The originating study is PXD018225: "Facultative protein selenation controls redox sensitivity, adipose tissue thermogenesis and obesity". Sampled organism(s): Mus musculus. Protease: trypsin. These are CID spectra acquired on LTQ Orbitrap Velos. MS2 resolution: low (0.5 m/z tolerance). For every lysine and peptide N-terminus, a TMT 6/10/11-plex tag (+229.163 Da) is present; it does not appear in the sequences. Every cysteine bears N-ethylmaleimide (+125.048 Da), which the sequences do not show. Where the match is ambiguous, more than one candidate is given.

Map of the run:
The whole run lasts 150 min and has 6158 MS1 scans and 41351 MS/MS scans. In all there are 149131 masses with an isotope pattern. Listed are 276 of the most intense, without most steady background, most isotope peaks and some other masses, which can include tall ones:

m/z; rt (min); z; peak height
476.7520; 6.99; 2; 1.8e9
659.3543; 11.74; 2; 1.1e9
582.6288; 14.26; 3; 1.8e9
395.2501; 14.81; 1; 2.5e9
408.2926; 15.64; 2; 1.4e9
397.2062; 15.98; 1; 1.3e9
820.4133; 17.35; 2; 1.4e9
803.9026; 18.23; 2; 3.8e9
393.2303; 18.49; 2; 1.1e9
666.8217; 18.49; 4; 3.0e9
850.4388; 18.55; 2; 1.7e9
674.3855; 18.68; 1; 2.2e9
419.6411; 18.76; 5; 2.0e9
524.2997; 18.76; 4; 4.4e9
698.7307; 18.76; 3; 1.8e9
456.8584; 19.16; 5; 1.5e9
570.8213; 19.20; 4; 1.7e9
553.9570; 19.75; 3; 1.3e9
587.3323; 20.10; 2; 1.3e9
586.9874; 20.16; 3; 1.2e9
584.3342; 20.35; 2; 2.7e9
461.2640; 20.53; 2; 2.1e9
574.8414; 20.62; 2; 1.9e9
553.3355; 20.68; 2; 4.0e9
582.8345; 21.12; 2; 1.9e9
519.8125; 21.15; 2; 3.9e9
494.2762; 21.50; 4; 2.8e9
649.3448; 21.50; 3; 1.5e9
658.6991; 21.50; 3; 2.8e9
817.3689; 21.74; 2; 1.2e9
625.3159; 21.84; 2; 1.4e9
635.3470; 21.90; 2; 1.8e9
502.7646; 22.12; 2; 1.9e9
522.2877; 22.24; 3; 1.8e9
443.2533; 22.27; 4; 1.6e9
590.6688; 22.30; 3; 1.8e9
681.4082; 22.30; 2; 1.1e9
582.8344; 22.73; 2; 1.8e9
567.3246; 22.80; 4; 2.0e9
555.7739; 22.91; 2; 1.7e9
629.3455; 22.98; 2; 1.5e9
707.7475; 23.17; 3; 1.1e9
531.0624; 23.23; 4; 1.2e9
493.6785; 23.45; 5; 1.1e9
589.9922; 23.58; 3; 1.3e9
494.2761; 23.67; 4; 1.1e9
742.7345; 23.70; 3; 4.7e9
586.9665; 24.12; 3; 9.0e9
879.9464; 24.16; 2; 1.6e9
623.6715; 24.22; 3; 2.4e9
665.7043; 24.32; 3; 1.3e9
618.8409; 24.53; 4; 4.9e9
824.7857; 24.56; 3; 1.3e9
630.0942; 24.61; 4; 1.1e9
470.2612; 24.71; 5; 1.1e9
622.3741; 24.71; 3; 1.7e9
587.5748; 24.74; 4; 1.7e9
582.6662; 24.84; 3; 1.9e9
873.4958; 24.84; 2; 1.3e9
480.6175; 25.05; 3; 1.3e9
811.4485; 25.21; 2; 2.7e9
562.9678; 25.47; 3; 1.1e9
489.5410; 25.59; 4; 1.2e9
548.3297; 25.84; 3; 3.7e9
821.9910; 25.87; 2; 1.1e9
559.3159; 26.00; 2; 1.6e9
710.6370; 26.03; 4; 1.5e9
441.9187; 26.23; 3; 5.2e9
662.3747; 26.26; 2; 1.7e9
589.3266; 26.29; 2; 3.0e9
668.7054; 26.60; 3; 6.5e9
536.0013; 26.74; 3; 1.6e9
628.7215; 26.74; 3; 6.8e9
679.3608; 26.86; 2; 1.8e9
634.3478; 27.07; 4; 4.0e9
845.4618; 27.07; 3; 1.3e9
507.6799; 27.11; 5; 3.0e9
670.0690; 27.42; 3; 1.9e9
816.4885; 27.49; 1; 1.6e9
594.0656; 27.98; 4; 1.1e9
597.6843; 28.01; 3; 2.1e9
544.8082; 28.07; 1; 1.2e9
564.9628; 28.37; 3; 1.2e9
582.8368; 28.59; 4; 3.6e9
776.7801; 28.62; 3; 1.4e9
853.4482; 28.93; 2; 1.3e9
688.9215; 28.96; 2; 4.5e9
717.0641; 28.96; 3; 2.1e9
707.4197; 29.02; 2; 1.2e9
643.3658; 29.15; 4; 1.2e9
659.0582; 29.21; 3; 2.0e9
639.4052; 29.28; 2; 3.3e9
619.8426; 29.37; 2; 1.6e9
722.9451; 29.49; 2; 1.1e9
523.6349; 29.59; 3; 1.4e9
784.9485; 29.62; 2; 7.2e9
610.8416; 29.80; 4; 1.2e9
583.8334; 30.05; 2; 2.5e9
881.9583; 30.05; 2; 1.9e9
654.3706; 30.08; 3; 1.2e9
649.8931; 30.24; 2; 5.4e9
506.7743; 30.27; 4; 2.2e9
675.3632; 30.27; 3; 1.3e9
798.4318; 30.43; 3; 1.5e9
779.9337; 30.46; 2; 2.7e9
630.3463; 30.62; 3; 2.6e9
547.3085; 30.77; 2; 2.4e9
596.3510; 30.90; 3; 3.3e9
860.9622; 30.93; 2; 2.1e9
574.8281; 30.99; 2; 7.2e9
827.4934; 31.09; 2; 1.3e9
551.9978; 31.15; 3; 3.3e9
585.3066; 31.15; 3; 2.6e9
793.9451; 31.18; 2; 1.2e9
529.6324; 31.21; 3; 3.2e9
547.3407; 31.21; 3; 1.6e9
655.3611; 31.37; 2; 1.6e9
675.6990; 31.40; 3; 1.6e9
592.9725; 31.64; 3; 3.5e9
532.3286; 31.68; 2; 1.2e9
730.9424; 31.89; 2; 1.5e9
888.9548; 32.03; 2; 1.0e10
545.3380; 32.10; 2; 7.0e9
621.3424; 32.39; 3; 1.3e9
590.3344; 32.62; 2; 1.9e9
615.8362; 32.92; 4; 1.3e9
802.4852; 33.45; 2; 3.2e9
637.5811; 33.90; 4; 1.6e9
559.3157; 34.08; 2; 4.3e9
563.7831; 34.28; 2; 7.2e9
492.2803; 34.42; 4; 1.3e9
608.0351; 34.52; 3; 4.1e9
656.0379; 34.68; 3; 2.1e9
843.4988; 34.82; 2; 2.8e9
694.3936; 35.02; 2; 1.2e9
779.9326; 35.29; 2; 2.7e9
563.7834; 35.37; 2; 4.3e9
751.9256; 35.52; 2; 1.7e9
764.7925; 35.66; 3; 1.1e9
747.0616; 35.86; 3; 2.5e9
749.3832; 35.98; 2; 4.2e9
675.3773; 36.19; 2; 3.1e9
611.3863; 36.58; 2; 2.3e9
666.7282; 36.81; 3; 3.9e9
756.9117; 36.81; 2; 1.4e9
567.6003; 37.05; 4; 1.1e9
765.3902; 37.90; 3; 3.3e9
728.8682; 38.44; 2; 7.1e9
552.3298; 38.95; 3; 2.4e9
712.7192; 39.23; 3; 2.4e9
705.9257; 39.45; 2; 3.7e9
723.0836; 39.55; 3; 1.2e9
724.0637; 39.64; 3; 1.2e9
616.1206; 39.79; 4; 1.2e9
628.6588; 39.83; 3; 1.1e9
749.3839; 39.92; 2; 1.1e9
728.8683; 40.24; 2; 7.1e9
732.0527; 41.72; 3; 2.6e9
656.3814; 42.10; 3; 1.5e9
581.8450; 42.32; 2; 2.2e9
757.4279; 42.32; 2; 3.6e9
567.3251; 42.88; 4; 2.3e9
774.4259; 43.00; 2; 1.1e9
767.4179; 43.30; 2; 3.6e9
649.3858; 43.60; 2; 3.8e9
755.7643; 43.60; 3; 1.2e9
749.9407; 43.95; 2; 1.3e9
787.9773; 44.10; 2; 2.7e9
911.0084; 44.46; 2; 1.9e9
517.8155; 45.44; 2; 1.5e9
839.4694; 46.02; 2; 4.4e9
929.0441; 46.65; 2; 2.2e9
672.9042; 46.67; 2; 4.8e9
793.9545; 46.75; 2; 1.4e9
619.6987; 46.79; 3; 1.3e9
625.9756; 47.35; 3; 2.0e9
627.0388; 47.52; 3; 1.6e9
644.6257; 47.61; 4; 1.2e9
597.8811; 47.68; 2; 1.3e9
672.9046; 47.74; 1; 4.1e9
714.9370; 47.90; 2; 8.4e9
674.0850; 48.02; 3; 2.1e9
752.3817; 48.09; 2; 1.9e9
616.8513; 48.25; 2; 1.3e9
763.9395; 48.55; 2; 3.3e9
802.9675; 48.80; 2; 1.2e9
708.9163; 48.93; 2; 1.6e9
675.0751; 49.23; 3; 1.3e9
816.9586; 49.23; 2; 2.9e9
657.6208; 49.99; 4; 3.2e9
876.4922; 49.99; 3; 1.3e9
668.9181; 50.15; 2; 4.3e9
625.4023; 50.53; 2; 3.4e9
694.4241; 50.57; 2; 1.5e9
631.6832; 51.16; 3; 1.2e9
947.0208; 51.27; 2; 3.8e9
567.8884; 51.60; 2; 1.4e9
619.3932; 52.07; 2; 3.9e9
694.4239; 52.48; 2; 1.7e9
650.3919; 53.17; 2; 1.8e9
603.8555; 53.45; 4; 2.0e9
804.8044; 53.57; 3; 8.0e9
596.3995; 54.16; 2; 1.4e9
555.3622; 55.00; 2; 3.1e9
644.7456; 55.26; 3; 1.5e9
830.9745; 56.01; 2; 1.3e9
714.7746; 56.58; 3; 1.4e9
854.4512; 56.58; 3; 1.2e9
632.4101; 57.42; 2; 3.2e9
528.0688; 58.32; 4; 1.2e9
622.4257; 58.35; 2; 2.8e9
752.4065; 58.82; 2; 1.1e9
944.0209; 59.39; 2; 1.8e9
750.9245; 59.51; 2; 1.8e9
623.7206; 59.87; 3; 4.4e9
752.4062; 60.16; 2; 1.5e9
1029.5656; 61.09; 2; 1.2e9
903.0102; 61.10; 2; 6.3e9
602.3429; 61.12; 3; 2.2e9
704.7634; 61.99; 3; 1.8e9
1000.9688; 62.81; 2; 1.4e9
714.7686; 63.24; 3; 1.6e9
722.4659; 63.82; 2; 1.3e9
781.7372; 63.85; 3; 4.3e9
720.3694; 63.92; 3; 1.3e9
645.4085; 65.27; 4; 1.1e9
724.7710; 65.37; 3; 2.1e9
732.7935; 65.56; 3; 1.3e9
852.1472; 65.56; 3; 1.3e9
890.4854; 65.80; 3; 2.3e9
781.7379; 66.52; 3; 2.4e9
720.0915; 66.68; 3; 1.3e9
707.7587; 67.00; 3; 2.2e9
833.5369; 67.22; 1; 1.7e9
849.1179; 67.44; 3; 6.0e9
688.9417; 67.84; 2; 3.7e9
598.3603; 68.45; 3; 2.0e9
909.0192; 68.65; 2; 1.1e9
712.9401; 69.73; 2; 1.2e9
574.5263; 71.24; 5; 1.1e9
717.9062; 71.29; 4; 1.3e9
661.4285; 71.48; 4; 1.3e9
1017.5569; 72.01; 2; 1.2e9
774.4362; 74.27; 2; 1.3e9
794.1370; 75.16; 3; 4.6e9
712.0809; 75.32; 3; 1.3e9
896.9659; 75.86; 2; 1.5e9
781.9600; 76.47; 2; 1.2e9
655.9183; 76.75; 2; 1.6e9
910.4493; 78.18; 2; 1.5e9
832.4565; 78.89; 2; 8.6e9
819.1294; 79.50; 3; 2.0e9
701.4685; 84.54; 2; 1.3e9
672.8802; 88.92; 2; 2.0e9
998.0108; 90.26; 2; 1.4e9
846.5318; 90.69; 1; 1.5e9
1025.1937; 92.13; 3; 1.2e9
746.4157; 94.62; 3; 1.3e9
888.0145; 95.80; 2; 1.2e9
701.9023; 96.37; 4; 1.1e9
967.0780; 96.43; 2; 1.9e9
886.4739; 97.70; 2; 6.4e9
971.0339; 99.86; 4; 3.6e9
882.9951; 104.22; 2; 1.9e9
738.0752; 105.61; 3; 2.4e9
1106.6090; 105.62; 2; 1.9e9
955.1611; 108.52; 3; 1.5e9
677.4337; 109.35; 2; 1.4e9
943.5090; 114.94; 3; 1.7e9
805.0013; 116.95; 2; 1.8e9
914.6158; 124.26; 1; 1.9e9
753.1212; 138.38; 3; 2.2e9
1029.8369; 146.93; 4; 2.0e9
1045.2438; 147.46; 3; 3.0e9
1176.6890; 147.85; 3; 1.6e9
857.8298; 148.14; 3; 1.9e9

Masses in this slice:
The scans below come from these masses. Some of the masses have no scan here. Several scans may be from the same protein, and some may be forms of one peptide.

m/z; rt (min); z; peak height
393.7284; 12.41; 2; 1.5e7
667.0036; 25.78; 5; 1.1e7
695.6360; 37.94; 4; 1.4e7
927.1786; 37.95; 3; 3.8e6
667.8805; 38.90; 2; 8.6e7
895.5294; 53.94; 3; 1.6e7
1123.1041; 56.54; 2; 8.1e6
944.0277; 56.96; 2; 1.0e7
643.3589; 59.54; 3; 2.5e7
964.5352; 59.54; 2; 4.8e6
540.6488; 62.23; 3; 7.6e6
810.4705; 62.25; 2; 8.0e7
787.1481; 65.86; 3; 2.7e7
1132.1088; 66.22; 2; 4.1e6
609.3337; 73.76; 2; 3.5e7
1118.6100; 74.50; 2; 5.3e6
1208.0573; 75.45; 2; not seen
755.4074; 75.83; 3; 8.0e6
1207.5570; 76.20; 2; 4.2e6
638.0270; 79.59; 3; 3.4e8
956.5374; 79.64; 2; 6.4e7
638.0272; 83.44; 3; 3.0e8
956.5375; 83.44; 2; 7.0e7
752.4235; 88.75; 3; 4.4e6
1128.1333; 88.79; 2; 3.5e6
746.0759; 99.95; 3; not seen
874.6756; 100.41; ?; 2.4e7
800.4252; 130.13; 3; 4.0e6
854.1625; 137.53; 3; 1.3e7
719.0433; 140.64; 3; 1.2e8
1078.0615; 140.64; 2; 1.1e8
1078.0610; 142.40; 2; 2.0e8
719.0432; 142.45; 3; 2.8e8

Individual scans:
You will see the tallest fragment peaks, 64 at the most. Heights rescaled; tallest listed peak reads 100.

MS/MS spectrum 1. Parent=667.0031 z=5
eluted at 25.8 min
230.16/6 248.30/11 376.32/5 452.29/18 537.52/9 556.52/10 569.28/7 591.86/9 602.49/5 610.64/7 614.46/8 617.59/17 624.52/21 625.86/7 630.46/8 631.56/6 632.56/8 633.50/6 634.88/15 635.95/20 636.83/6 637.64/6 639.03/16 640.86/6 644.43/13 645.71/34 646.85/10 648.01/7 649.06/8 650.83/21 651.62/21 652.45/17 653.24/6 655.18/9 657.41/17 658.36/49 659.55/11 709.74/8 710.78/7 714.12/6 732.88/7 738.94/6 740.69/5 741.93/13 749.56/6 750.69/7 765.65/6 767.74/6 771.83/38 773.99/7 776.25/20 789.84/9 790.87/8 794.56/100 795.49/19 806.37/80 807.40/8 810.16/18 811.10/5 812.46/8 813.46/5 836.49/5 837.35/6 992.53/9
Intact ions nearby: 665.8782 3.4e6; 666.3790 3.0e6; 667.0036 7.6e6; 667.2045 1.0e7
Marked peaks: nothing assigned
Proposed sequence: no peptide assigned

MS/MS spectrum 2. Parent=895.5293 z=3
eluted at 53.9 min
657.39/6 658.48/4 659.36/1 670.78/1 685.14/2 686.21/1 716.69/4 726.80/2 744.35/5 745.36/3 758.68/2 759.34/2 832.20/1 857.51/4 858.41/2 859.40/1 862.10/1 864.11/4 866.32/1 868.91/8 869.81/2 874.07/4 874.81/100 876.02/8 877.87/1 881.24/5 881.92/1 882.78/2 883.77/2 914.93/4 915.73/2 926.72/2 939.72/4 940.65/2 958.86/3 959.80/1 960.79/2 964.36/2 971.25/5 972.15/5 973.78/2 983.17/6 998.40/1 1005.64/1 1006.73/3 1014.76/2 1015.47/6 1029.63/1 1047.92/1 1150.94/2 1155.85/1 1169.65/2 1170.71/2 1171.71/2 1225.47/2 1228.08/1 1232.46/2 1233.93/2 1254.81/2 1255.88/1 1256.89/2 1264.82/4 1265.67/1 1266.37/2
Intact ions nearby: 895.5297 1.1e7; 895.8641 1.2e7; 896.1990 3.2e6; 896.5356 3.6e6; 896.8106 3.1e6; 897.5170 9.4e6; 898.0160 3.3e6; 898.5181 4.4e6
Marked peaks: 657.39 = y4; 971.25 = y14(2+); 744.35 = b5; 857.51 = b6 +I; 685.14 = b9(2+) +PGK; 864.11 = b12(2+) +M(+15.99)PN; 1014.76 = b15(2+) +STI; 745.36 = b5 iso1; 858.41 = b6 iso1
Proposed sequence: GQLTDIPGKM(+15.99)PNSTIPALK
Confidence: high
Protein: Lysophospholipid acyltransferase 5 (Lpcat3, Q91V01)

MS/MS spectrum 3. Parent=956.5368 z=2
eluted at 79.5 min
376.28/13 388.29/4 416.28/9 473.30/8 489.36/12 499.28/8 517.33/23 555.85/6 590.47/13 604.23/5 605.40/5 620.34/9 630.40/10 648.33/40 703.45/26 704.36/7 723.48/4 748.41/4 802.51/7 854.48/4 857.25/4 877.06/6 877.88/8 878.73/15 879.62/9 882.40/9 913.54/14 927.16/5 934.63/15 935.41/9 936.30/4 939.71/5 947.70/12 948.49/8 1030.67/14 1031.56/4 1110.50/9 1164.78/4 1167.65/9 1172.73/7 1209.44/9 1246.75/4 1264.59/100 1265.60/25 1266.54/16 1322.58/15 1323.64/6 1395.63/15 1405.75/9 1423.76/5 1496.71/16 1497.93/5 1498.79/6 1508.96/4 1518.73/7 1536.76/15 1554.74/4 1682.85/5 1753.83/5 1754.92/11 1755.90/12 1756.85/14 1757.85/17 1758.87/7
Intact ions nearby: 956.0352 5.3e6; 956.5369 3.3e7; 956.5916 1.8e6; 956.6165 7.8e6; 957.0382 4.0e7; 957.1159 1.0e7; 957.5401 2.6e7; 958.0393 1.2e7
Marked peaks: 376.28 = y1 +K; 489.36 = y2 +L; 590.47 = y3 +T; 703.45 = y4 +L; 802.51 = y5 +V; 1030.67 = y6 +C; 1167.65 = y7 +H; 1264.59 = y8 +P; 1496.71 = y10 +TM; 416.28 = b1 +W; 517.33 = b2 +T; 648.33 = b3 +M; 882.40 = b5 +PH; 1110.50 = b6 +C; 555.85 = b6(2+); 1209.44 = b7 +V; 1322.58 = b8 +L; 1423.76 = b9 +T; 1536.76 = b10 +L; 1246.75 = y8-H2O; 499.28 = b2-H2O; 630.40 = b3-H2O; 1405.75 = b9-H2O; 1518.73 = b10-H2O; 388.29 = a1; 620.34 = a3; 854.48 = a5; 1395.63 = y9 or a9; 947.70 = precursor-H2O(2+); 704.36 = y4 iso1; 1031.56 = y6 iso1; 1265.60 = y8 iso1; 1323.64 = b8 iso1
Proposed sequence: WTMPHCVLTLK
Confidence: very high
Protein: Lysophospholipid acyltransferase 5 (Lpcat3, Q91V01)

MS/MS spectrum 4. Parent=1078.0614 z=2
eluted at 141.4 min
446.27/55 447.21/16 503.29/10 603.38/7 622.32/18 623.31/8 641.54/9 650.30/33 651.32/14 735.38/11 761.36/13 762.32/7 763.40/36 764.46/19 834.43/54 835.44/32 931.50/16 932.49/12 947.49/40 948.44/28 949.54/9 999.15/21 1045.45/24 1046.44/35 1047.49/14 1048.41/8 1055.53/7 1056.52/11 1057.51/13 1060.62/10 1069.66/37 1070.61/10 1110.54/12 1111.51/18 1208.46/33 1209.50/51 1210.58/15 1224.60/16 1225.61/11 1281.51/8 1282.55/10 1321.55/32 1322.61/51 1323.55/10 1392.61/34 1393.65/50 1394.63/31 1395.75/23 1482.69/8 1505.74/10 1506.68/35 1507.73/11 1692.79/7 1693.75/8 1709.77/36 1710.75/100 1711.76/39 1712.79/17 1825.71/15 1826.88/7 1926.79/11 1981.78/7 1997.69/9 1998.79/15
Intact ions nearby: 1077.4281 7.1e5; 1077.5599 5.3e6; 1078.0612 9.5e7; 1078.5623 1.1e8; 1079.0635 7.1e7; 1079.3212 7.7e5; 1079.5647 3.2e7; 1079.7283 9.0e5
Marked peaks: 603.38 = y4; 761.36 = y6 +SA; 931.50 = y8 +GL; 1045.45 = y9 +N; 1208.46 = y10 +Y; 1321.55 = y11 +L; 1392.61 = y12 +A; 1505.74 = y13 +L; 1709.77 = y15 +GF; 446.27 = b2 +TD; 503.29 = b3 +G; 650.30 = b4 +F; 763.40 = b5 +L; 834.43 = b6 +A; 947.49 = b7 +L; 1110.54 = b8 +Y; 1224.60 = b9 +N; 1281.51 = b10 +G; 1692.79 = y15-NH3; 622.32 = a4; 735.38 = a5; 447.21 = b2 iso1; 651.32 = b4 iso1; 762.32 = y6 iso1; 764.46 = b5 iso1; 835.44 = b6 iso1; 932.49 = y8 iso1; 948.44 = b7 iso1; 1225.61 = b9 iso1; 1693.75 = y15-NH3 iso1
Proposed sequence: TDGFLALYNGLSASLCR
Confidence: very high
Protein: Mitochondrial dicarboxylate carrier (Slc25a10, Q9QZD8)

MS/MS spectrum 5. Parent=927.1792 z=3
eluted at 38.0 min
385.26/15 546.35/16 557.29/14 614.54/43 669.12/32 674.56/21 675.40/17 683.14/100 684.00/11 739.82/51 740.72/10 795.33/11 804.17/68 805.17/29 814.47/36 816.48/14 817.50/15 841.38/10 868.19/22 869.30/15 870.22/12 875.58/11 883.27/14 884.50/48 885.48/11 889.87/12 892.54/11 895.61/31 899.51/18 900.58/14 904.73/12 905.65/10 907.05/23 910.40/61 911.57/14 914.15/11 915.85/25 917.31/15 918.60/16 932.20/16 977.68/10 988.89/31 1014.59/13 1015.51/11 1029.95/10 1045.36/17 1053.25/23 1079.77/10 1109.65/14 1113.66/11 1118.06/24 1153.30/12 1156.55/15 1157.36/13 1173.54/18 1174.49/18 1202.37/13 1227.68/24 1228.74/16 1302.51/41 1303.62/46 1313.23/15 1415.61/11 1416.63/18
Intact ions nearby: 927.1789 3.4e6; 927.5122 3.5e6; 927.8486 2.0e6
Marked peaks: 546.35 = y5; 917.31 = y8 +LEE; 1045.36 = y9 +Q; 1173.54 = y10 +Q; 1302.51 = y11 +E; 1415.61 = y12 +L; 883.27 = y15(2+) +VNH; 814.47 = b3 +KQV; 1014.59 = b5 +AE; 1113.66 = b6 +V; 557.29 = b6(2+); 1227.68 = b7 +N; 614.54 = b7(2+); 739.82 = b9(2+) +HL; 868.19 = b11(2+) +EQ; 932.20 = b12(2+) +Q; 988.89 = b13(2+) +L; 1053.25 = b14(2+) +E; 1118.06 = b15(2+) +E; 1153.30 = b16(2+) +A; 1303.62 = b19(2+) +NSV; 683.14 = b8(2+) or y18-H2O(3+); 804.17 = b10(2+) or y7; 1015.51 = b5 iso1; 1228.74 = b7 iso1
Proposed sequence: KQVAEVNHLEQQLEEANSVR
Confidence: very high
Protein: Serine/threonine-protein kinase MRCK alpha (Cdc42bpa, Q3UU96)

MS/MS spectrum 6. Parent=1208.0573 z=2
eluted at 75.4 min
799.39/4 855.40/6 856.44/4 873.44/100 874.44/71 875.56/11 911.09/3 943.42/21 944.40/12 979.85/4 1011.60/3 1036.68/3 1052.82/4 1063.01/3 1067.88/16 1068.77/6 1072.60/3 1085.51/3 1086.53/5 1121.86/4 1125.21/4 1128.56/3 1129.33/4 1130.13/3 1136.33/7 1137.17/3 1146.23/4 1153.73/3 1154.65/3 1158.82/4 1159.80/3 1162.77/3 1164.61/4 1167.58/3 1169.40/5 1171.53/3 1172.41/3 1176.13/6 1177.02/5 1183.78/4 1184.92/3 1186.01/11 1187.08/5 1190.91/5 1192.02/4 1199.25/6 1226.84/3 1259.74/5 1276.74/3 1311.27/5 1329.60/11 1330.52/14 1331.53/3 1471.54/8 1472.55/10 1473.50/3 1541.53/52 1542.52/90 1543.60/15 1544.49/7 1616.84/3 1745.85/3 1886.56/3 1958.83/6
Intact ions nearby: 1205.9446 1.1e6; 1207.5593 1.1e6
Marked peaks: 873.44 = y8; 1085.51 = y10 +PD; 1471.54 = y13 +CSA; 943.42 = b6; 1171.53 = b7 +C; 1329.60 = b9 +SA; 1541.53 = b11 +PD; 855.40 = y8-H2O; 874.44 = y8 iso1; 944.40 = b6 iso1; 1172.41 = b7 iso1
Proposed sequence: AEVCADCSAPDPGWASISR selected as M+1
Confidence: low
Protein: GIT ArfGAP 1 (Git1, Q5F258), if the peptide is right

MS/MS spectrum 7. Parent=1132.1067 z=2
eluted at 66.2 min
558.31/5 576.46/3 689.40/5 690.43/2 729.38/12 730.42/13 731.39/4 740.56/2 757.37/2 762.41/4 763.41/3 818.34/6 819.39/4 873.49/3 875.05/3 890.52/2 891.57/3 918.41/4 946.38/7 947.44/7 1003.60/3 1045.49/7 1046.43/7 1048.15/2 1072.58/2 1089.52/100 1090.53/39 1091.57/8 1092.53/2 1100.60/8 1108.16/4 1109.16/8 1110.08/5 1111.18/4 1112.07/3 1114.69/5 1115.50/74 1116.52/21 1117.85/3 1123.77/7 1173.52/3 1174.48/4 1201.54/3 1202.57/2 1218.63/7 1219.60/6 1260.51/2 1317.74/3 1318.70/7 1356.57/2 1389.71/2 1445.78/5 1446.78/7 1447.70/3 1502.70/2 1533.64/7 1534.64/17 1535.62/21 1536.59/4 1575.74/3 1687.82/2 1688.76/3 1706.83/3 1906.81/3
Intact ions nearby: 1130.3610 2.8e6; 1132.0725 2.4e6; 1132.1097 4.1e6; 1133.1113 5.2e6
Marked peaks: 576.46 = y3 +LSK; 762.41 = y5 +GE; 890.52 = y6 +Q; 1003.60 = y7 +I; 1090.53 = y8 +S; 1218.63 = y9 +Q; 1317.74 = y10 +V; 1445.78 = y12 +GA; 689.40 = b4; 818.34 = b5 +E; 946.38 = b7 +GA; 1045.49 = b8 +V; 1173.52 = b9 +Q; 1260.51 = b10 +S; 873.49 = y6-NH3; 1072.58 = y8-H2O; 1201.54 = y9-NH3; 1688.76 = y14-NH3; 1356.57 = b11-NH3; 918.41 = a7; 690.43 = b4 iso1; 1091.57 = y8 iso1; 1202.57 = y9-NH3 iso1; 1219.60 = y9 iso1
Proposed sequence: QAEMEGAVQSIQGELSK
Confidence: very high
Protein: Caveolae-associated protein 1 (Cavin1, O54724)

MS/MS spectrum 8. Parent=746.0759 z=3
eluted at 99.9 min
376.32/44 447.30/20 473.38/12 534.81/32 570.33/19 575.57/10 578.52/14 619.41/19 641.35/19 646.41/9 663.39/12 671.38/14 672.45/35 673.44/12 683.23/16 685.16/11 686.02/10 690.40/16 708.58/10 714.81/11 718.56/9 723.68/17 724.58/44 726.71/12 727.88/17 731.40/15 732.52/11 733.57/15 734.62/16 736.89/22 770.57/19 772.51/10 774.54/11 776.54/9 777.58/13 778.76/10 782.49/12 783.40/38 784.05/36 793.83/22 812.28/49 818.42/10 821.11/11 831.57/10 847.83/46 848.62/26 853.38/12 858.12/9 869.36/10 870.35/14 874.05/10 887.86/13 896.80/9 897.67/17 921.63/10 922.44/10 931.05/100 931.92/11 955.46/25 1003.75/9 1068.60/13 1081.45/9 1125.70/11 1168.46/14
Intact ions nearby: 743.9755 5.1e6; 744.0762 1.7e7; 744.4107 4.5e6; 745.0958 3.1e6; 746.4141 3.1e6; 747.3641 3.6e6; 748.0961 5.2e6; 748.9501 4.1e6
Marked peaks: 376.32 = y1 +K; 447.30 = y2 +A; 690.40 = y4 +DQ; 853.38 = y5 +Y; 1081.45 = y6 +C; 1168.46 = y7 +S; 641.35 = y8(2+) +L; 783.40 = y11(2+) +VGQ; 570.33 = b4; 671.38 = b5 +T; 770.57 = b6 +V; 1068.60 = b9 +GQL; 534.81 = b9(2+); 578.52 = b10(2+) +S; 831.57 = b13(2+) +CYD; 931.05 = b15(2+) +QA
Proposed sequence: GALVTVGQLSCYDQAK
Confidence: very high
Protein: Mitochondrial dicarboxylate carrier (Slc25a10, Q9QZD8)

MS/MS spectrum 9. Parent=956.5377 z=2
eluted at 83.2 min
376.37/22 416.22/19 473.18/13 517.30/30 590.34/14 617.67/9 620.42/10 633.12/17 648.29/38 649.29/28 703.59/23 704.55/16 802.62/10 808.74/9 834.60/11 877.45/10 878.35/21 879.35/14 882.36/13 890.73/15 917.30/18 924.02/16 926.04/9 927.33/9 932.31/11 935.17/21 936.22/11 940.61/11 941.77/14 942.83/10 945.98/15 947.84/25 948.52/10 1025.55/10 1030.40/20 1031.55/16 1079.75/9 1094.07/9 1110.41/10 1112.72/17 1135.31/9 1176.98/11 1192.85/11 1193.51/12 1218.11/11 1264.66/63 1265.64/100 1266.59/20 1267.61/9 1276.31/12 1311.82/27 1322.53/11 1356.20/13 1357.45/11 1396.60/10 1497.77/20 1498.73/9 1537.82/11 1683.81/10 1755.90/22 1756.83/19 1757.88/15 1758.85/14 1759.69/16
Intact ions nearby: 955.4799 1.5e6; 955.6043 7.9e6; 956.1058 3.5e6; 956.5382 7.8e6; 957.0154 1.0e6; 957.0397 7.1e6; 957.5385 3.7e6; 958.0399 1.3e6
Same precursor as scan 3, but 4 min later. Shared peaks include that scan's b5, b6, b8, y1, y3, y4, y5 and y8.
Marked peaks: 376.37 = y1 +K; 590.34 = y3 +TL; 703.59 = y4 +L; 802.62 = y5 +V; 1264.66 = y8 +PHC; 633.12 = y8(2+); 416.22 = b1 +W; 517.30 = b2 +T; 648.29 = b3 +M; 882.36 = b5 +PH; 1110.41 = b6 +C; 1322.53 = b8 +VL; 620.42 = a3
Proposed sequence: WTMPHCVLTLK
Confidence: very high
Protein: Lysophospholipid acyltransferase 5 (Lpcat3, Q91V01)

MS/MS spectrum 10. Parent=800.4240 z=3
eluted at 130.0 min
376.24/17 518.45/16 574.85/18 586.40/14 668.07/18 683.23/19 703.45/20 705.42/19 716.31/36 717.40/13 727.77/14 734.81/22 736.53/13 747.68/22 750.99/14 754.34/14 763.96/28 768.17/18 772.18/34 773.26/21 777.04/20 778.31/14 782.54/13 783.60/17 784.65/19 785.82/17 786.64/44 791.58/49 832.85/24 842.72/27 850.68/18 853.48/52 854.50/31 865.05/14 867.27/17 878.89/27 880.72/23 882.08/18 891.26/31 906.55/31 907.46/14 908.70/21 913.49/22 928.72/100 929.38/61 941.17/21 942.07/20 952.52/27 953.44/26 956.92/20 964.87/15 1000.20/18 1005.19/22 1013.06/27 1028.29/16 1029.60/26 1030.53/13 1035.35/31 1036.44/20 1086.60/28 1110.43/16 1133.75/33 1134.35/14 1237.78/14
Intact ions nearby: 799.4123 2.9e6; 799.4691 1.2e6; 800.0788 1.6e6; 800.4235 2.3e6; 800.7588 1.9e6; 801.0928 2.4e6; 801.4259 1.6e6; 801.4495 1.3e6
Marked peaks: 716.31 = y5; 853.48 = y6 +H; 952.52 = y7 +V; 683.23 = y11(2+); 747.68 = y12(2+) +E; 906.55 = b6; 1035.35 = b7 +E; 668.07 = b10(2+) +IDA; 842.72 = b13(2+) +LVH; 1000.20 = b15(2+) +WE; 717.40 = y5 iso1; 854.50 = y6 iso1; 907.46 = b6 iso1; 1036.44 = b7 iso1
Proposed sequence: VDMTTEEIDALVHWEIIR
Confidence: very high
Protein: Methionine aminopeptidase 1D, mitochondrial (Metap1d, Q9CPW9)

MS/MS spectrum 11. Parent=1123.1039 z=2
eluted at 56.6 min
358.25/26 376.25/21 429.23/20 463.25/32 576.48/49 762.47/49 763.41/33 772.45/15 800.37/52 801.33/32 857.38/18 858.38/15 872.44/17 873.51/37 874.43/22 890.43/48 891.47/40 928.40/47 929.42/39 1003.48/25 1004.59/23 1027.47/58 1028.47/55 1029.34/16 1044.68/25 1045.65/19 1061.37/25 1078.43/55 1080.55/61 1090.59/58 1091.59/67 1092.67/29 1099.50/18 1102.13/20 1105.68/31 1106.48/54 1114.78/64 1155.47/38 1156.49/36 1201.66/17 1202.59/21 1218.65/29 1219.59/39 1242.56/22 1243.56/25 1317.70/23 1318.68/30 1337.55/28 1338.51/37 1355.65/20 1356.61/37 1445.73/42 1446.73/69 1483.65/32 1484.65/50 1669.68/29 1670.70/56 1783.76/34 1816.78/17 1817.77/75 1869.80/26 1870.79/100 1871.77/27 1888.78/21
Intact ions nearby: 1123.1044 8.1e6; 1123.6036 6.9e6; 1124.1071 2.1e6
Marked peaks: 376.25 = y1 +K; 463.25 = y2 +S; 576.48 = y3 +L; 762.47 = y5 +GE; 890.43 = y6 +Q; 1003.48 = y7 +I; 1090.59 = y8 +S; 1218.65 = y9 +Q; 1317.70 = y10 +V; 1445.73 = y12 +GA; 1816.78 = y15 +E(-18.01)ME; 429.23 = b2 +QA; 800.37 = b5 +E(-18.01)ME; 857.38 = b6 +G; 928.40 = b7 +A; 1027.47 = b8 +V; 1155.47 = b9 +Q; 1242.56 = b10 +S; 1355.65 = b11 +I; 1483.65 = b12 +Q; 1669.68 = b14 +GE; 1869.80 = b16 +LS; 872.44 = y6-H2O; 1201.66 = y9-NH3; 1337.55 = b11-H2O; 772.45 = a5; 358.25 = b1 or y1-H2O; 801.33 = b5 iso1
Proposed sequence: QAE(-18.01)MEGAVQSIQGELSK
Confidence: low
Competing matches: QAEME(-18.01)GAVQSIQGELSK [low]
The site of the modification is ambiguous.
Protein: Caveolae-associated protein 1 (Cavin1, O54724)

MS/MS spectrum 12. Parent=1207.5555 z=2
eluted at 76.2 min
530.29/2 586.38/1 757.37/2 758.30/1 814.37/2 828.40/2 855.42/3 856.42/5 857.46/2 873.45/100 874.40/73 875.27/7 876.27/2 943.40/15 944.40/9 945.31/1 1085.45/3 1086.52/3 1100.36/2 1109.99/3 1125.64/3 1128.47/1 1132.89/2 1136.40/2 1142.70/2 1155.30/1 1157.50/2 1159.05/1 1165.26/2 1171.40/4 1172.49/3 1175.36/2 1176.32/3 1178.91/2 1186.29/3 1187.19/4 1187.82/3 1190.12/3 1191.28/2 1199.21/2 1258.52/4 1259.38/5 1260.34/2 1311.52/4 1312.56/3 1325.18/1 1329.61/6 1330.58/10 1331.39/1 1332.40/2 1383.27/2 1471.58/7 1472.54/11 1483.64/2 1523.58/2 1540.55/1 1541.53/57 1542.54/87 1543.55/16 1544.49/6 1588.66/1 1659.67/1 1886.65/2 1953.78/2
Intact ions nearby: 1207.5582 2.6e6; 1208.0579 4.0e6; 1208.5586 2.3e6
Marked peaks: 873.45 = y8; 1085.45 = y10 +PD; 1471.58 = y13 +CSA; 943.40 = b6; 1171.40 = b7 +C; 1258.52 = b8 +S; 1329.61 = b9 +A; 1541.53 = b11 +PD; 855.42 = y8-H2O; 856.42 = y8-NH3; 1311.52 = b9-H2O; 857.46 = y8-NH3 iso1; 944.40 = b6 iso1; 1172.49 = b7 iso1; 1312.56 = b9-H2O iso1
Proposed sequence: AEVCADCSAPDPGWASISR
Confidence: high
Protein: GIT ArfGAP 1 (Git1, Q5F258)

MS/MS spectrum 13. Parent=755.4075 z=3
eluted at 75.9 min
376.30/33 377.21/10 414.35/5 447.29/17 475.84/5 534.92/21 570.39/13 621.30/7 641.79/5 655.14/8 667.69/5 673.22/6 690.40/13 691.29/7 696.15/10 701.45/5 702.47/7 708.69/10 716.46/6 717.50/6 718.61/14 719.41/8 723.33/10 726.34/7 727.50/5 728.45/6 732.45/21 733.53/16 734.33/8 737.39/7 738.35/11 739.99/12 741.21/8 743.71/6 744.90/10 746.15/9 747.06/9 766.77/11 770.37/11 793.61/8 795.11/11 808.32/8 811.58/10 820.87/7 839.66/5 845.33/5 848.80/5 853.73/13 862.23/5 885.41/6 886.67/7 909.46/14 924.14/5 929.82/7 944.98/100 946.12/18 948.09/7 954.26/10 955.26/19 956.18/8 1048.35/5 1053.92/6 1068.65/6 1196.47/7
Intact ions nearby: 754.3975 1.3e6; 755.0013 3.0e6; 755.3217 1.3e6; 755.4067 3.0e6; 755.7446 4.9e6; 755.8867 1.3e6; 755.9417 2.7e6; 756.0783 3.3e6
Relative to scan 8, the neutral mass is about 27.99 Da heavier. Recurring here: scan 8's b4, b6, b9, b9(2+), y1, y2 and y4. Moved by the same mass, divided by the ion's charge: that scan's b15(2+) to 944.98, y7 to 1196.47.
Marked peaks: 376.30 = y1 +K; 447.29 = y2 +A; 690.40 = y4 +DQ; 1196.47 = y7 +S(+27.99)CY; 954.26 = y14(2+); 570.39 = b4; 770.37 = b6 +TV; 1068.65 = b9 +GQL; 534.92 = b9(2+); 909.46 = b14(2+); 944.98 = b15(2+) +A; 377.21 = y1 iso1; 691.29 = y4 iso1
Proposed sequence: GALVTVGQLS(+27.99)CYDQAK
Confidence: high
Protein: Mitochondrial dicarboxylate carrier (Slc25a10, Q9QZD8)

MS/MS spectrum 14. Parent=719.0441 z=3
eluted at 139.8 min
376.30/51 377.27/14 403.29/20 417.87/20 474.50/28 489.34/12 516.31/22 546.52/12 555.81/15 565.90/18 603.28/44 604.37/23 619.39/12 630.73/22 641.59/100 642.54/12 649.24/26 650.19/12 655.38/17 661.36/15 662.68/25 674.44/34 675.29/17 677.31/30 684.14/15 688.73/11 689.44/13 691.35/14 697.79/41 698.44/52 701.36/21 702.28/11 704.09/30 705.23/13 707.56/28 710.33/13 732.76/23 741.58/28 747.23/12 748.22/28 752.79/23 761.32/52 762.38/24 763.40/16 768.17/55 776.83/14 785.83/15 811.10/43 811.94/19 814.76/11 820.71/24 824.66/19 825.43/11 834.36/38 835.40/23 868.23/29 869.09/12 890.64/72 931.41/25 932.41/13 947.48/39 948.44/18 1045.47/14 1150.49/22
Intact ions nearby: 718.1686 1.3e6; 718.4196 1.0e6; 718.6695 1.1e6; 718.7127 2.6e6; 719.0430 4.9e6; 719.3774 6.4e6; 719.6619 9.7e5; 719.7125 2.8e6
The same neutral mass as scan 4, at another charge, but 2 min earlier. Recurring here: scan 4's b6, b7, y4, y6, y8 and y9.
Marked peaks: 516.31 = y3 +LCR; 603.28 = y4 +S; 674.44 = y5 +A; 761.32 = y6 +S; 931.41 = y8 +GL; 1045.47 = y9 +N; 661.36 = y11(2+) +LY; 834.36 = b6; 947.48 = b7 +L; 555.81 = b8(2+) +Y; 641.59 = b10(2+) +NG; 697.79 = b11(2+) +L; 741.58 = b12(2+) +S; 776.83 = b13(2+) +A; 604.37 = y4 iso1; 675.29 = y5 iso1; 762.38 = y6 iso1; 835.40 = b6 iso1; 932.41 = y8 iso1; 948.44 = b7 iso1
Proposed sequence: TDGFLALYNGLSASLCR
Confidence: very high
Protein: Mitochondrial dicarboxylate carrier (Slc25a10, Q9QZD8)

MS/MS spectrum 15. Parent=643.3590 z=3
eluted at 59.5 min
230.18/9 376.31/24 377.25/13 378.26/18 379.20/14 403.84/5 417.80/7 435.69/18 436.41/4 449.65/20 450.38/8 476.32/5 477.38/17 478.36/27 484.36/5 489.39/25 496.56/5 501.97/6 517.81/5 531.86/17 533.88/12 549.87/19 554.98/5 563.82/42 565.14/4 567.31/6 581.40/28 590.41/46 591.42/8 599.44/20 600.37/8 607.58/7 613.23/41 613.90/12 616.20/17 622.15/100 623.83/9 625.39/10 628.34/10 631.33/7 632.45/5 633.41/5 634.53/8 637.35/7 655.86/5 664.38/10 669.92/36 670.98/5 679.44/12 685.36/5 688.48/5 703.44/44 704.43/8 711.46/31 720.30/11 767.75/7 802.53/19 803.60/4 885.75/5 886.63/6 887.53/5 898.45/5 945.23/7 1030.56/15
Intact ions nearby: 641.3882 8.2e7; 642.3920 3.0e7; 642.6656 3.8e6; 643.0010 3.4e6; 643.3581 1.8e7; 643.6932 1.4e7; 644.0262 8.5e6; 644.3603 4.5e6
Compared with scan 9, this peptide measures about 15.99 Da heavier. Shared peaks include that scan's y1, y3, y4 and y5. Moved by the same mass: scan 9's b3 to 664.38, b5 to 898.45.
Marked peaks: 376.31 = y1 +K; 489.39 = y2 +L; 590.41 = y3 +T; 703.44 = y4 +L; 802.53 = y5 +V; 1030.56 = y6 +C; 664.38 = b3 +WTM(+15.99); 898.45 = b5 +PH; 449.65 = b5(2+); 563.82 = b6(2+) +C; 613.23 = b7(2+) +V; 669.92 = b8(2+) +L; 720.30 = b9(2+) +T; 623.83 = y8-H2O(2+); 711.46 = b9-H2O(2+); 591.42 = y3 iso1; 704.43 = y4 iso1; 803.60 = y5 iso1
Proposed sequence: WTM(+15.99)PHCVLTLK
Confidence: very high
Protein: Lysophospholipid acyltransferase 5 (Lpcat3, Q91V01)

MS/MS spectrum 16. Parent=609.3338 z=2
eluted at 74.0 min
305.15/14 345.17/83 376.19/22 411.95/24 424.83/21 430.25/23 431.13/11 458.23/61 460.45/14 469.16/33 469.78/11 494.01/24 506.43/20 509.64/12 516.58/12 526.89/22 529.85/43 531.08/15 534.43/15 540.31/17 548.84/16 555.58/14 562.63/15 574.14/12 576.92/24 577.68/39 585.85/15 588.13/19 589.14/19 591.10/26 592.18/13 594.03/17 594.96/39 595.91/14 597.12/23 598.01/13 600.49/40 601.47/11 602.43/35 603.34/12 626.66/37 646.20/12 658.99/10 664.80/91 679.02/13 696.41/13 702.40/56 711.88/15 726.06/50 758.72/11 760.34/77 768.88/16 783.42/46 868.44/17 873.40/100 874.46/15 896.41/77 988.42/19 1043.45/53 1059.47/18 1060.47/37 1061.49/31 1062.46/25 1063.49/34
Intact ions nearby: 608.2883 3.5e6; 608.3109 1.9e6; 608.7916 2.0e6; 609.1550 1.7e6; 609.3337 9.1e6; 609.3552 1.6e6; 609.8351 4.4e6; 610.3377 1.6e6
Marked peaks: 760.34 = y5; 873.40 = y6 +I; 345.17 = b1 +D; 458.23 = b2 +I; 783.42 = b4 +PC; 896.41 = b5 +I; 1043.45 = b6 +F; 305.15 = y2-NH3; 430.25 = a2; 868.44 = a5; 600.49 = precursor-H2O(2+); 874.46 = y6 iso1
Proposed sequence: DIPCIFR
Confidence: high
Protein: Serine/threonine-protein kinase MRCK alpha (Cdc42bpa, Q3UU96) (or a close relative)

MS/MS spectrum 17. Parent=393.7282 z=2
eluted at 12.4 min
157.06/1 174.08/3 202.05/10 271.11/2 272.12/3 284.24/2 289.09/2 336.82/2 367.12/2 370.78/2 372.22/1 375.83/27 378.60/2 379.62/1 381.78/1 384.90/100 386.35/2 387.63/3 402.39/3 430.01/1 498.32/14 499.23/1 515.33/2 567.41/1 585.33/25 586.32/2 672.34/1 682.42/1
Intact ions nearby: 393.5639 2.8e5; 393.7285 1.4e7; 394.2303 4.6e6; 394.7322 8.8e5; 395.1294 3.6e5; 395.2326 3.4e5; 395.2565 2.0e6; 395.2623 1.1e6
Marked peaks: nothing assigned
Proposed sequence: unidentified

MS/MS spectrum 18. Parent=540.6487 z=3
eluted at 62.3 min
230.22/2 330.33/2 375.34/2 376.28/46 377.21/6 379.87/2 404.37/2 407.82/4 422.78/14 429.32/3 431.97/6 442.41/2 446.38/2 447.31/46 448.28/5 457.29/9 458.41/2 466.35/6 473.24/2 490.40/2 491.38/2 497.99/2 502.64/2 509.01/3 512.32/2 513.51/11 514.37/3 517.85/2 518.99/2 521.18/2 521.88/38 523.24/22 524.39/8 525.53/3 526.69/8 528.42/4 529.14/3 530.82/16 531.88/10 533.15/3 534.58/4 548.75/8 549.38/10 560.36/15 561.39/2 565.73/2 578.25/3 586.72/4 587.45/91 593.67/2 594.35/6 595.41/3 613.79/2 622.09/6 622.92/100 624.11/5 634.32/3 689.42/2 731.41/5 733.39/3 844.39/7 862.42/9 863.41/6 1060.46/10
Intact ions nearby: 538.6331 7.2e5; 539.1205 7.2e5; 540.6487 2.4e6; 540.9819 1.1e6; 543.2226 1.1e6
Marked peaks: 376.28 = y1 +K; 447.31 = y2 +A; 560.36 = y3 +L; 689.42 = y4 +E; 731.41 = b5; 844.39 = b6 +L; 422.78 = b6(2+); 466.35 = b7(2+) +S; 1060.46 = b8 +E; 530.82 = b8(2+); 587.45 = b9(2+) +L; 622.92 = b10(2+) +A; 429.32 = y2-H2O; 457.29 = b7-H2O(2+); 521.88 = b8-H2O(2+); 377.21 = y1 iso1; 448.28 = y2 iso1; 561.39 = y3 iso1
Proposed sequence: ADSLDLSELAK
Confidence: very high
Protein: GIT ArfGAP 1 (Git1, Q5F258)

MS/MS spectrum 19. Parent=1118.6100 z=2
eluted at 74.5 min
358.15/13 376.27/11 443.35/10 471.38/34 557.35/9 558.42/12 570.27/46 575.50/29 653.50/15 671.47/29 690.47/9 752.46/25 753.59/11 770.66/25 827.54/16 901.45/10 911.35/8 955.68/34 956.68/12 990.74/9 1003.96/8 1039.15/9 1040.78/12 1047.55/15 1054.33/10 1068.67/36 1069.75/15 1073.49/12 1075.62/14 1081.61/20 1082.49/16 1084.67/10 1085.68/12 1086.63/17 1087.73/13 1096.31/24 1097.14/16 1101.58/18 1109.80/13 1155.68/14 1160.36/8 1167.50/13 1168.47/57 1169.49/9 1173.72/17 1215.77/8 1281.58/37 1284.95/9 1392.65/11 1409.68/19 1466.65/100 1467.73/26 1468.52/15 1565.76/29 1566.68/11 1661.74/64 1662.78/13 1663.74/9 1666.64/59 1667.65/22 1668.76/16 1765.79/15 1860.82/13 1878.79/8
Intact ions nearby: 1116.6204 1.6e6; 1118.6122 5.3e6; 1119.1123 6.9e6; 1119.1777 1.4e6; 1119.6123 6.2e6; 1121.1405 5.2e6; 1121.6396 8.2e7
The same neutral mass as scan 8, at another charge, but 25 min earlier. Recurring here: scan 8's b4, b5, b6, b9, y1, y4, y6 and y7.
Marked peaks: 376.27 = y1 +K; 575.50 = y3 +QA; 690.47 = y4 +D; 1081.61 = y6 +CY; 1168.47 = y7 +S; 1281.58 = y8 +L; 1409.68 = y9 +Q; 1466.65 = y10 +G; 1565.76 = y11 +V; 1666.64 = y12 +T; 1765.79 = y13 +V; 1878.79 = y14 +L; 358.15 = b2 +GA; 471.38 = b3 +L; 570.27 = b4 +V; 671.47 = b5 +T; 770.66 = b6 +V; 827.54 = b7 +G; 955.68 = b8 +Q; 1068.67 = b9 +L; 1155.68 = b10 +S; 1661.74 = b13 +CYD; 1860.82 = b15 +QA; 557.35 = y3-H2O; 558.42 = y3-NH3; 1392.65 = y9-NH3; 653.50 = b5-H2O; 752.46 = b6-H2O; 443.35 = a3; 1109.80 = precursor-H2O(2+); 753.59 = b6-H2O iso1; 956.68 = b8 iso1; 1069.75 = b9 iso1; 1082.49 = y6 iso1; 1169.49 = y7 iso1; 1467.73 = y10 iso1; 1566.68 = y11 iso1; 1662.78 = b13 iso1; 1667.65 = y12 iso1
Proposed sequence: GALVTVGQLSCYDQAK
Confidence: very high
Protein: Mitochondrial dicarboxylate carrier (Slc25a10, Q9QZD8)

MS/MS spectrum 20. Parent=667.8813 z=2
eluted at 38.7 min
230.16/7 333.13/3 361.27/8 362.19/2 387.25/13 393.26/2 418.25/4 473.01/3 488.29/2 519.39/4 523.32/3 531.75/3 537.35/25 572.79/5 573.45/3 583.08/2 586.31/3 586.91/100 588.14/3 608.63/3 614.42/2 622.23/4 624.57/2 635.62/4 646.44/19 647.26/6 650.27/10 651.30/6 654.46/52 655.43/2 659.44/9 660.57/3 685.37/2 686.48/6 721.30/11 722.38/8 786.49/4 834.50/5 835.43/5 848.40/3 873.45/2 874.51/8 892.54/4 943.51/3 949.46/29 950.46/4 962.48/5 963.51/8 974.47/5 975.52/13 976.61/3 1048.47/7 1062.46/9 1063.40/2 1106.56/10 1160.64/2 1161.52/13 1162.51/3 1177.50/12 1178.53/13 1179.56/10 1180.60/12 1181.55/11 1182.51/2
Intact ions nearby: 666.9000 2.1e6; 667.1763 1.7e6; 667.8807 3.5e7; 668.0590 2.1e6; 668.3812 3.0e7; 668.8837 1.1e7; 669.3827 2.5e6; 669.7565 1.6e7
Marked peaks: 614.42 = y5; 685.37 = y6 +A; 873.45 = y8 +GM; 974.47 = y9 +T; 361.27 = b1 +M; 519.39 = b3 +TG; 650.27 = b4 +M; 721.30 = b5 +A; 834.50 = b6 +L; 962.48 = b7 +Q; 1160.64 = b9 +VV; 333.13 = a1; 622.23 = a4; 362.19 = b1 iso1
Proposed sequence: MTGMALQVVR
Confidence: high
Protein: Mitochondrial dicarboxylate carrier (Slc25a10, Q9QZD8)

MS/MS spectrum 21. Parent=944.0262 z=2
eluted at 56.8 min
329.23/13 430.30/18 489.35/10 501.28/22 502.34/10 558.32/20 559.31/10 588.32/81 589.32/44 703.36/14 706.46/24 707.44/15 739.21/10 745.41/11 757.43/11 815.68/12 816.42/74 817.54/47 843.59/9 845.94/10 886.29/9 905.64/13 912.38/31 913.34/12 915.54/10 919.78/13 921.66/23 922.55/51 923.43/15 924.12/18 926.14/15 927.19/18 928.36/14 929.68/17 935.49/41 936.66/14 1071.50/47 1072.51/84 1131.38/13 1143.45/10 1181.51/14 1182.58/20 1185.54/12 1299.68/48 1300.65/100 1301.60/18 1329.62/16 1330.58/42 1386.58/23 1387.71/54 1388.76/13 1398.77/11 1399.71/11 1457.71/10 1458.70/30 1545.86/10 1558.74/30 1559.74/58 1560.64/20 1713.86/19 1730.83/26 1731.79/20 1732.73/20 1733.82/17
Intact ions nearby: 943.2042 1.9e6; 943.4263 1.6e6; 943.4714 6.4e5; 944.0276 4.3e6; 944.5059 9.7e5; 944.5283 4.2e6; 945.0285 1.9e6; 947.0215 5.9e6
Marked peaks: 489.35 = y4; 588.32 = y5 +V; 703.36 = y6 +D; 816.42 = y7 +L; 1329.62 = y12; 1386.58 = y13 +G; 1457.71 = y14 +A; 1558.74 = y15 +T; 329.23 = b1 +V; 430.30 = b2 +T; 501.28 = b3 +A; 558.32 = b4 +G; 843.59 = b7 +PTS; 1071.50 = b9 +LD; 1299.68 = b11 +LD; 1398.77 = b12 +V; 502.34 = b3 iso1; 817.54 = y7 iso1; 1399.71 = b12 iso1
Proposed sequence: VTAGPTSLDLDVSVQR
Confidence: very high
Protein: Serine/threonine-protein kinase MRCK alpha (Cdc42bpa, Q3UU96)

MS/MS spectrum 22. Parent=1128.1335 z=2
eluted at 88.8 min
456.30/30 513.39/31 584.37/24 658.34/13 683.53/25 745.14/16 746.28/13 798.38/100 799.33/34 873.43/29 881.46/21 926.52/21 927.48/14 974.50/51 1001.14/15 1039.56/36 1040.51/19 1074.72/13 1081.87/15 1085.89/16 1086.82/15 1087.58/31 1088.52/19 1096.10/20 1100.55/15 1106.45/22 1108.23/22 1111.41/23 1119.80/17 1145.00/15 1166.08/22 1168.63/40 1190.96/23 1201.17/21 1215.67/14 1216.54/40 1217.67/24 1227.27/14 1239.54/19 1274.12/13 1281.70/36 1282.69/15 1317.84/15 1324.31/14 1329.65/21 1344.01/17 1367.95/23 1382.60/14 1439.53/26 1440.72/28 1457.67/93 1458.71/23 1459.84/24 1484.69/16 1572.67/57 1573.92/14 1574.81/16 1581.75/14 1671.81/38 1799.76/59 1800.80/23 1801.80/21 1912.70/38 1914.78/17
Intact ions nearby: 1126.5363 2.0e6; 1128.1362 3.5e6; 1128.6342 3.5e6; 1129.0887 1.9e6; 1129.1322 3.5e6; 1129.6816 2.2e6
Marked peaks: 873.43 = y7; 974.50 = y8 +T; 1087.58 = y9 +L; 1216.54 = y10 +Q(+0.98); 1329.65 = y11 +I; 1457.67 = y12 +Q; 1572.67 = y13 +D; 1671.81 = y14 +V; 1799.76 = y16 +GA; 456.30 = b2 +II; 513.39 = b3 +G; 584.37 = b4 +A; 683.53 = b5 +V; 798.38 = b6 +D; 926.52 = b7 +Q; 1039.56 = b8 +I; 1168.63 = b9 +Q(+0.98); 1281.70 = b10 +L; 1581.75 = b13 +TQA; 1440.72 = y12-NH3; 799.33 = b6 iso1; 927.48 = b7 iso1; 1040.51 = b8 iso1; 1088.52 = y9 iso1; 1217.67 = y10 iso1; 1282.69 = b10 iso1; 1458.71 = y12 iso1; 1800.80 = y16 iso1
Proposed sequence: IIGAVDQIQ(+0.98)LTQAQLEER
Confidence: high
Protein: Caveolae-associated protein 1 (Cavin1, O54724)

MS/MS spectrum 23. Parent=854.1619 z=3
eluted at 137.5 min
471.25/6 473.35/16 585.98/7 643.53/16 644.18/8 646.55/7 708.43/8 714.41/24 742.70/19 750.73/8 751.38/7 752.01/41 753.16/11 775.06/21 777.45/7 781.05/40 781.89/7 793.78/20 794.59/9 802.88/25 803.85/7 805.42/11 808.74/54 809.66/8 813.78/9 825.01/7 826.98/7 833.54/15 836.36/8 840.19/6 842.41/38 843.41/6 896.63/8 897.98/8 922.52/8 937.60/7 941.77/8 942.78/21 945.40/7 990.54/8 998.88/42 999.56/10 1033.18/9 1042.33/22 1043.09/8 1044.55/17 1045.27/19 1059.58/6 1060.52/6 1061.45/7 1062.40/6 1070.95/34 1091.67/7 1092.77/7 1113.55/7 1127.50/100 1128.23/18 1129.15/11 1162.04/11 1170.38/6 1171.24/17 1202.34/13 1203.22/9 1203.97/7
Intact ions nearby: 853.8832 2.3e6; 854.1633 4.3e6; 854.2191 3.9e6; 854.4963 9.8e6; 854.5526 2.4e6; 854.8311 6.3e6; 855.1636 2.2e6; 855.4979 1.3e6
Marked peaks: 1091.67 = y10; 643.53 = b7(2+); 813.78 = b10(2+) +AIR; 998.88 = b13(2+) +QEL; 1042.33 = b14(2+) +S; 1070.95 = b15(2+) +G; 714.41 = b15(3+); 1127.50 = b16(2+) +I; 752.01 = b16(3+); 781.05 = b17(3+) +S; 1033.18 = b14-H2O(2+); 808.74 = y15(2+) or b18-H2O(3+)
Proposed sequence: VKEEIIDAIRQELSGISTT
Confidence: very high
Protein: Ena/VASP-like protein (Evl, P70429)

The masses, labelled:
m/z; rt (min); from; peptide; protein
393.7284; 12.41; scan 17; unlabelled; -
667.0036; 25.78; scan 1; unlabelled; -
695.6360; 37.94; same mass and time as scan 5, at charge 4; KQVAEVNHLEQQLEEANSVR; Cdc42bpa
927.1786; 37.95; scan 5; KQVAEVNHLEQQLEEANSVR; Cdc42bpa
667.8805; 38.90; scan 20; MTGMALQVVR; Slc25a10
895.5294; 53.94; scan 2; GQLTDIPGKM(+15.99)PNSTIPALK; Lpcat3
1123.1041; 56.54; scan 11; QAE(-18.01)MEGAVQSIQGELSK (site uncertain); Cavin1
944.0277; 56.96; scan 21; VTAGPTSLDLDVSVQR; Cdc42bpa
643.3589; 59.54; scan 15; WTM(+15.99)PHCVLTLK; Lpcat3
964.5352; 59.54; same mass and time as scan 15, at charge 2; WTM(+15.99)PHCVLTLK; Lpcat3
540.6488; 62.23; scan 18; ADSLDLSELAK; Git1
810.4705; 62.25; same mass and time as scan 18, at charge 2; ADSLDLSELAK; Git1
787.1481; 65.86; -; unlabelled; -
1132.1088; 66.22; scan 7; QAEMEGAVQSIQGELSK; Cavin1
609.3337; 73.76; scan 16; DIPCIFR; Cdc42bpa (or a close relative)
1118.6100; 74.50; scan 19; GALVTVGQLSCYDQAK; Slc25a10
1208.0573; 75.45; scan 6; AEVCADCSAPDPGWASISR selected as M+1 (uncertain); Git1, if the peptide is right
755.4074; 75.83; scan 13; GALVTVGQLS(+27.99)CYDQAK; Slc25a10
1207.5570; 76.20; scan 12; AEVCADCSAPDPGWASISR; Git1
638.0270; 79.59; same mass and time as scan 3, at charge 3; WTMPHCVLTLK; Lpcat3
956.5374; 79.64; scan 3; WTMPHCVLTLK; Lpcat3
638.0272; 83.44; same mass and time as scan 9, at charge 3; WTMPHCVLTLK; Lpcat3
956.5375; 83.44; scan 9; WTMPHCVLTLK; Lpcat3
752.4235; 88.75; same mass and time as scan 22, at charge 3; IIGAVDQIQ(+0.98)LTQAQLEER; Cavin1
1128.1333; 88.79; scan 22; IIGAVDQIQ(+0.98)LTQAQLEER; Cavin1
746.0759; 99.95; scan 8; GALVTVGQLSCYDQAK; Slc25a10
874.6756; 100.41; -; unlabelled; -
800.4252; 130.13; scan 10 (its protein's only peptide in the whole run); VDMTTEEIDALVHWEIIR; Metap1d (rests on one peptide)
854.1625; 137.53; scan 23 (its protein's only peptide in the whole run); VKEEIIDAIRQELSGISTT; Evl (rests on one peptide)
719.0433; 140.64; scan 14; TDGFLALYNGLSASLCR; Slc25a10
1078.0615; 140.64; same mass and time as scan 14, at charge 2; TDGFLALYNGLSASLCR; Slc25a10
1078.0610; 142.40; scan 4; TDGFLALYNGLSASLCR; Slc25a10
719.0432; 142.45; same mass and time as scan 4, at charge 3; TDGFLALYNGLSASLCR; Slc25a10

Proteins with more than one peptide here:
- Scans 2, 3, 9 and 15: 2 peptides of Lysophospholipid acyltransferase 5 (Lpcat3, Q91V01). These scans cover residues 141-151 and 214-232 of its 487 residues.
- Scans 4, 8, 13, 14, 19 and 20: 3 peptides of Mitochondrial dicarboxylate carrier (Slc25a10, Q9QZD8). These scans cover residues 43-69 and 170-185 of its 287 residues.
- Scans 5, 16 and 21: 3 peptides of Serine/threonine-protein kinase MRCK alpha (Cdc42bpa, Q3UU96). These scans cover residues 418-433, 501-520 and 1145-1151 of its 1719 residues. 1 of the peptides could also come from a close relative.
- Scans 7, 11 and 22: 2 peptides of Caveolae-associated protein 1 (Cavin1, O54724). These scans cover residues 63-97 of its 392 residues.
- Scans 12 and 18: 2 peptides of GIT ArfGAP 1 (Git1, Q5F258). These scans cover residues 8-26 and 252-262 of its 761 residues. Scan 6 may belong here too.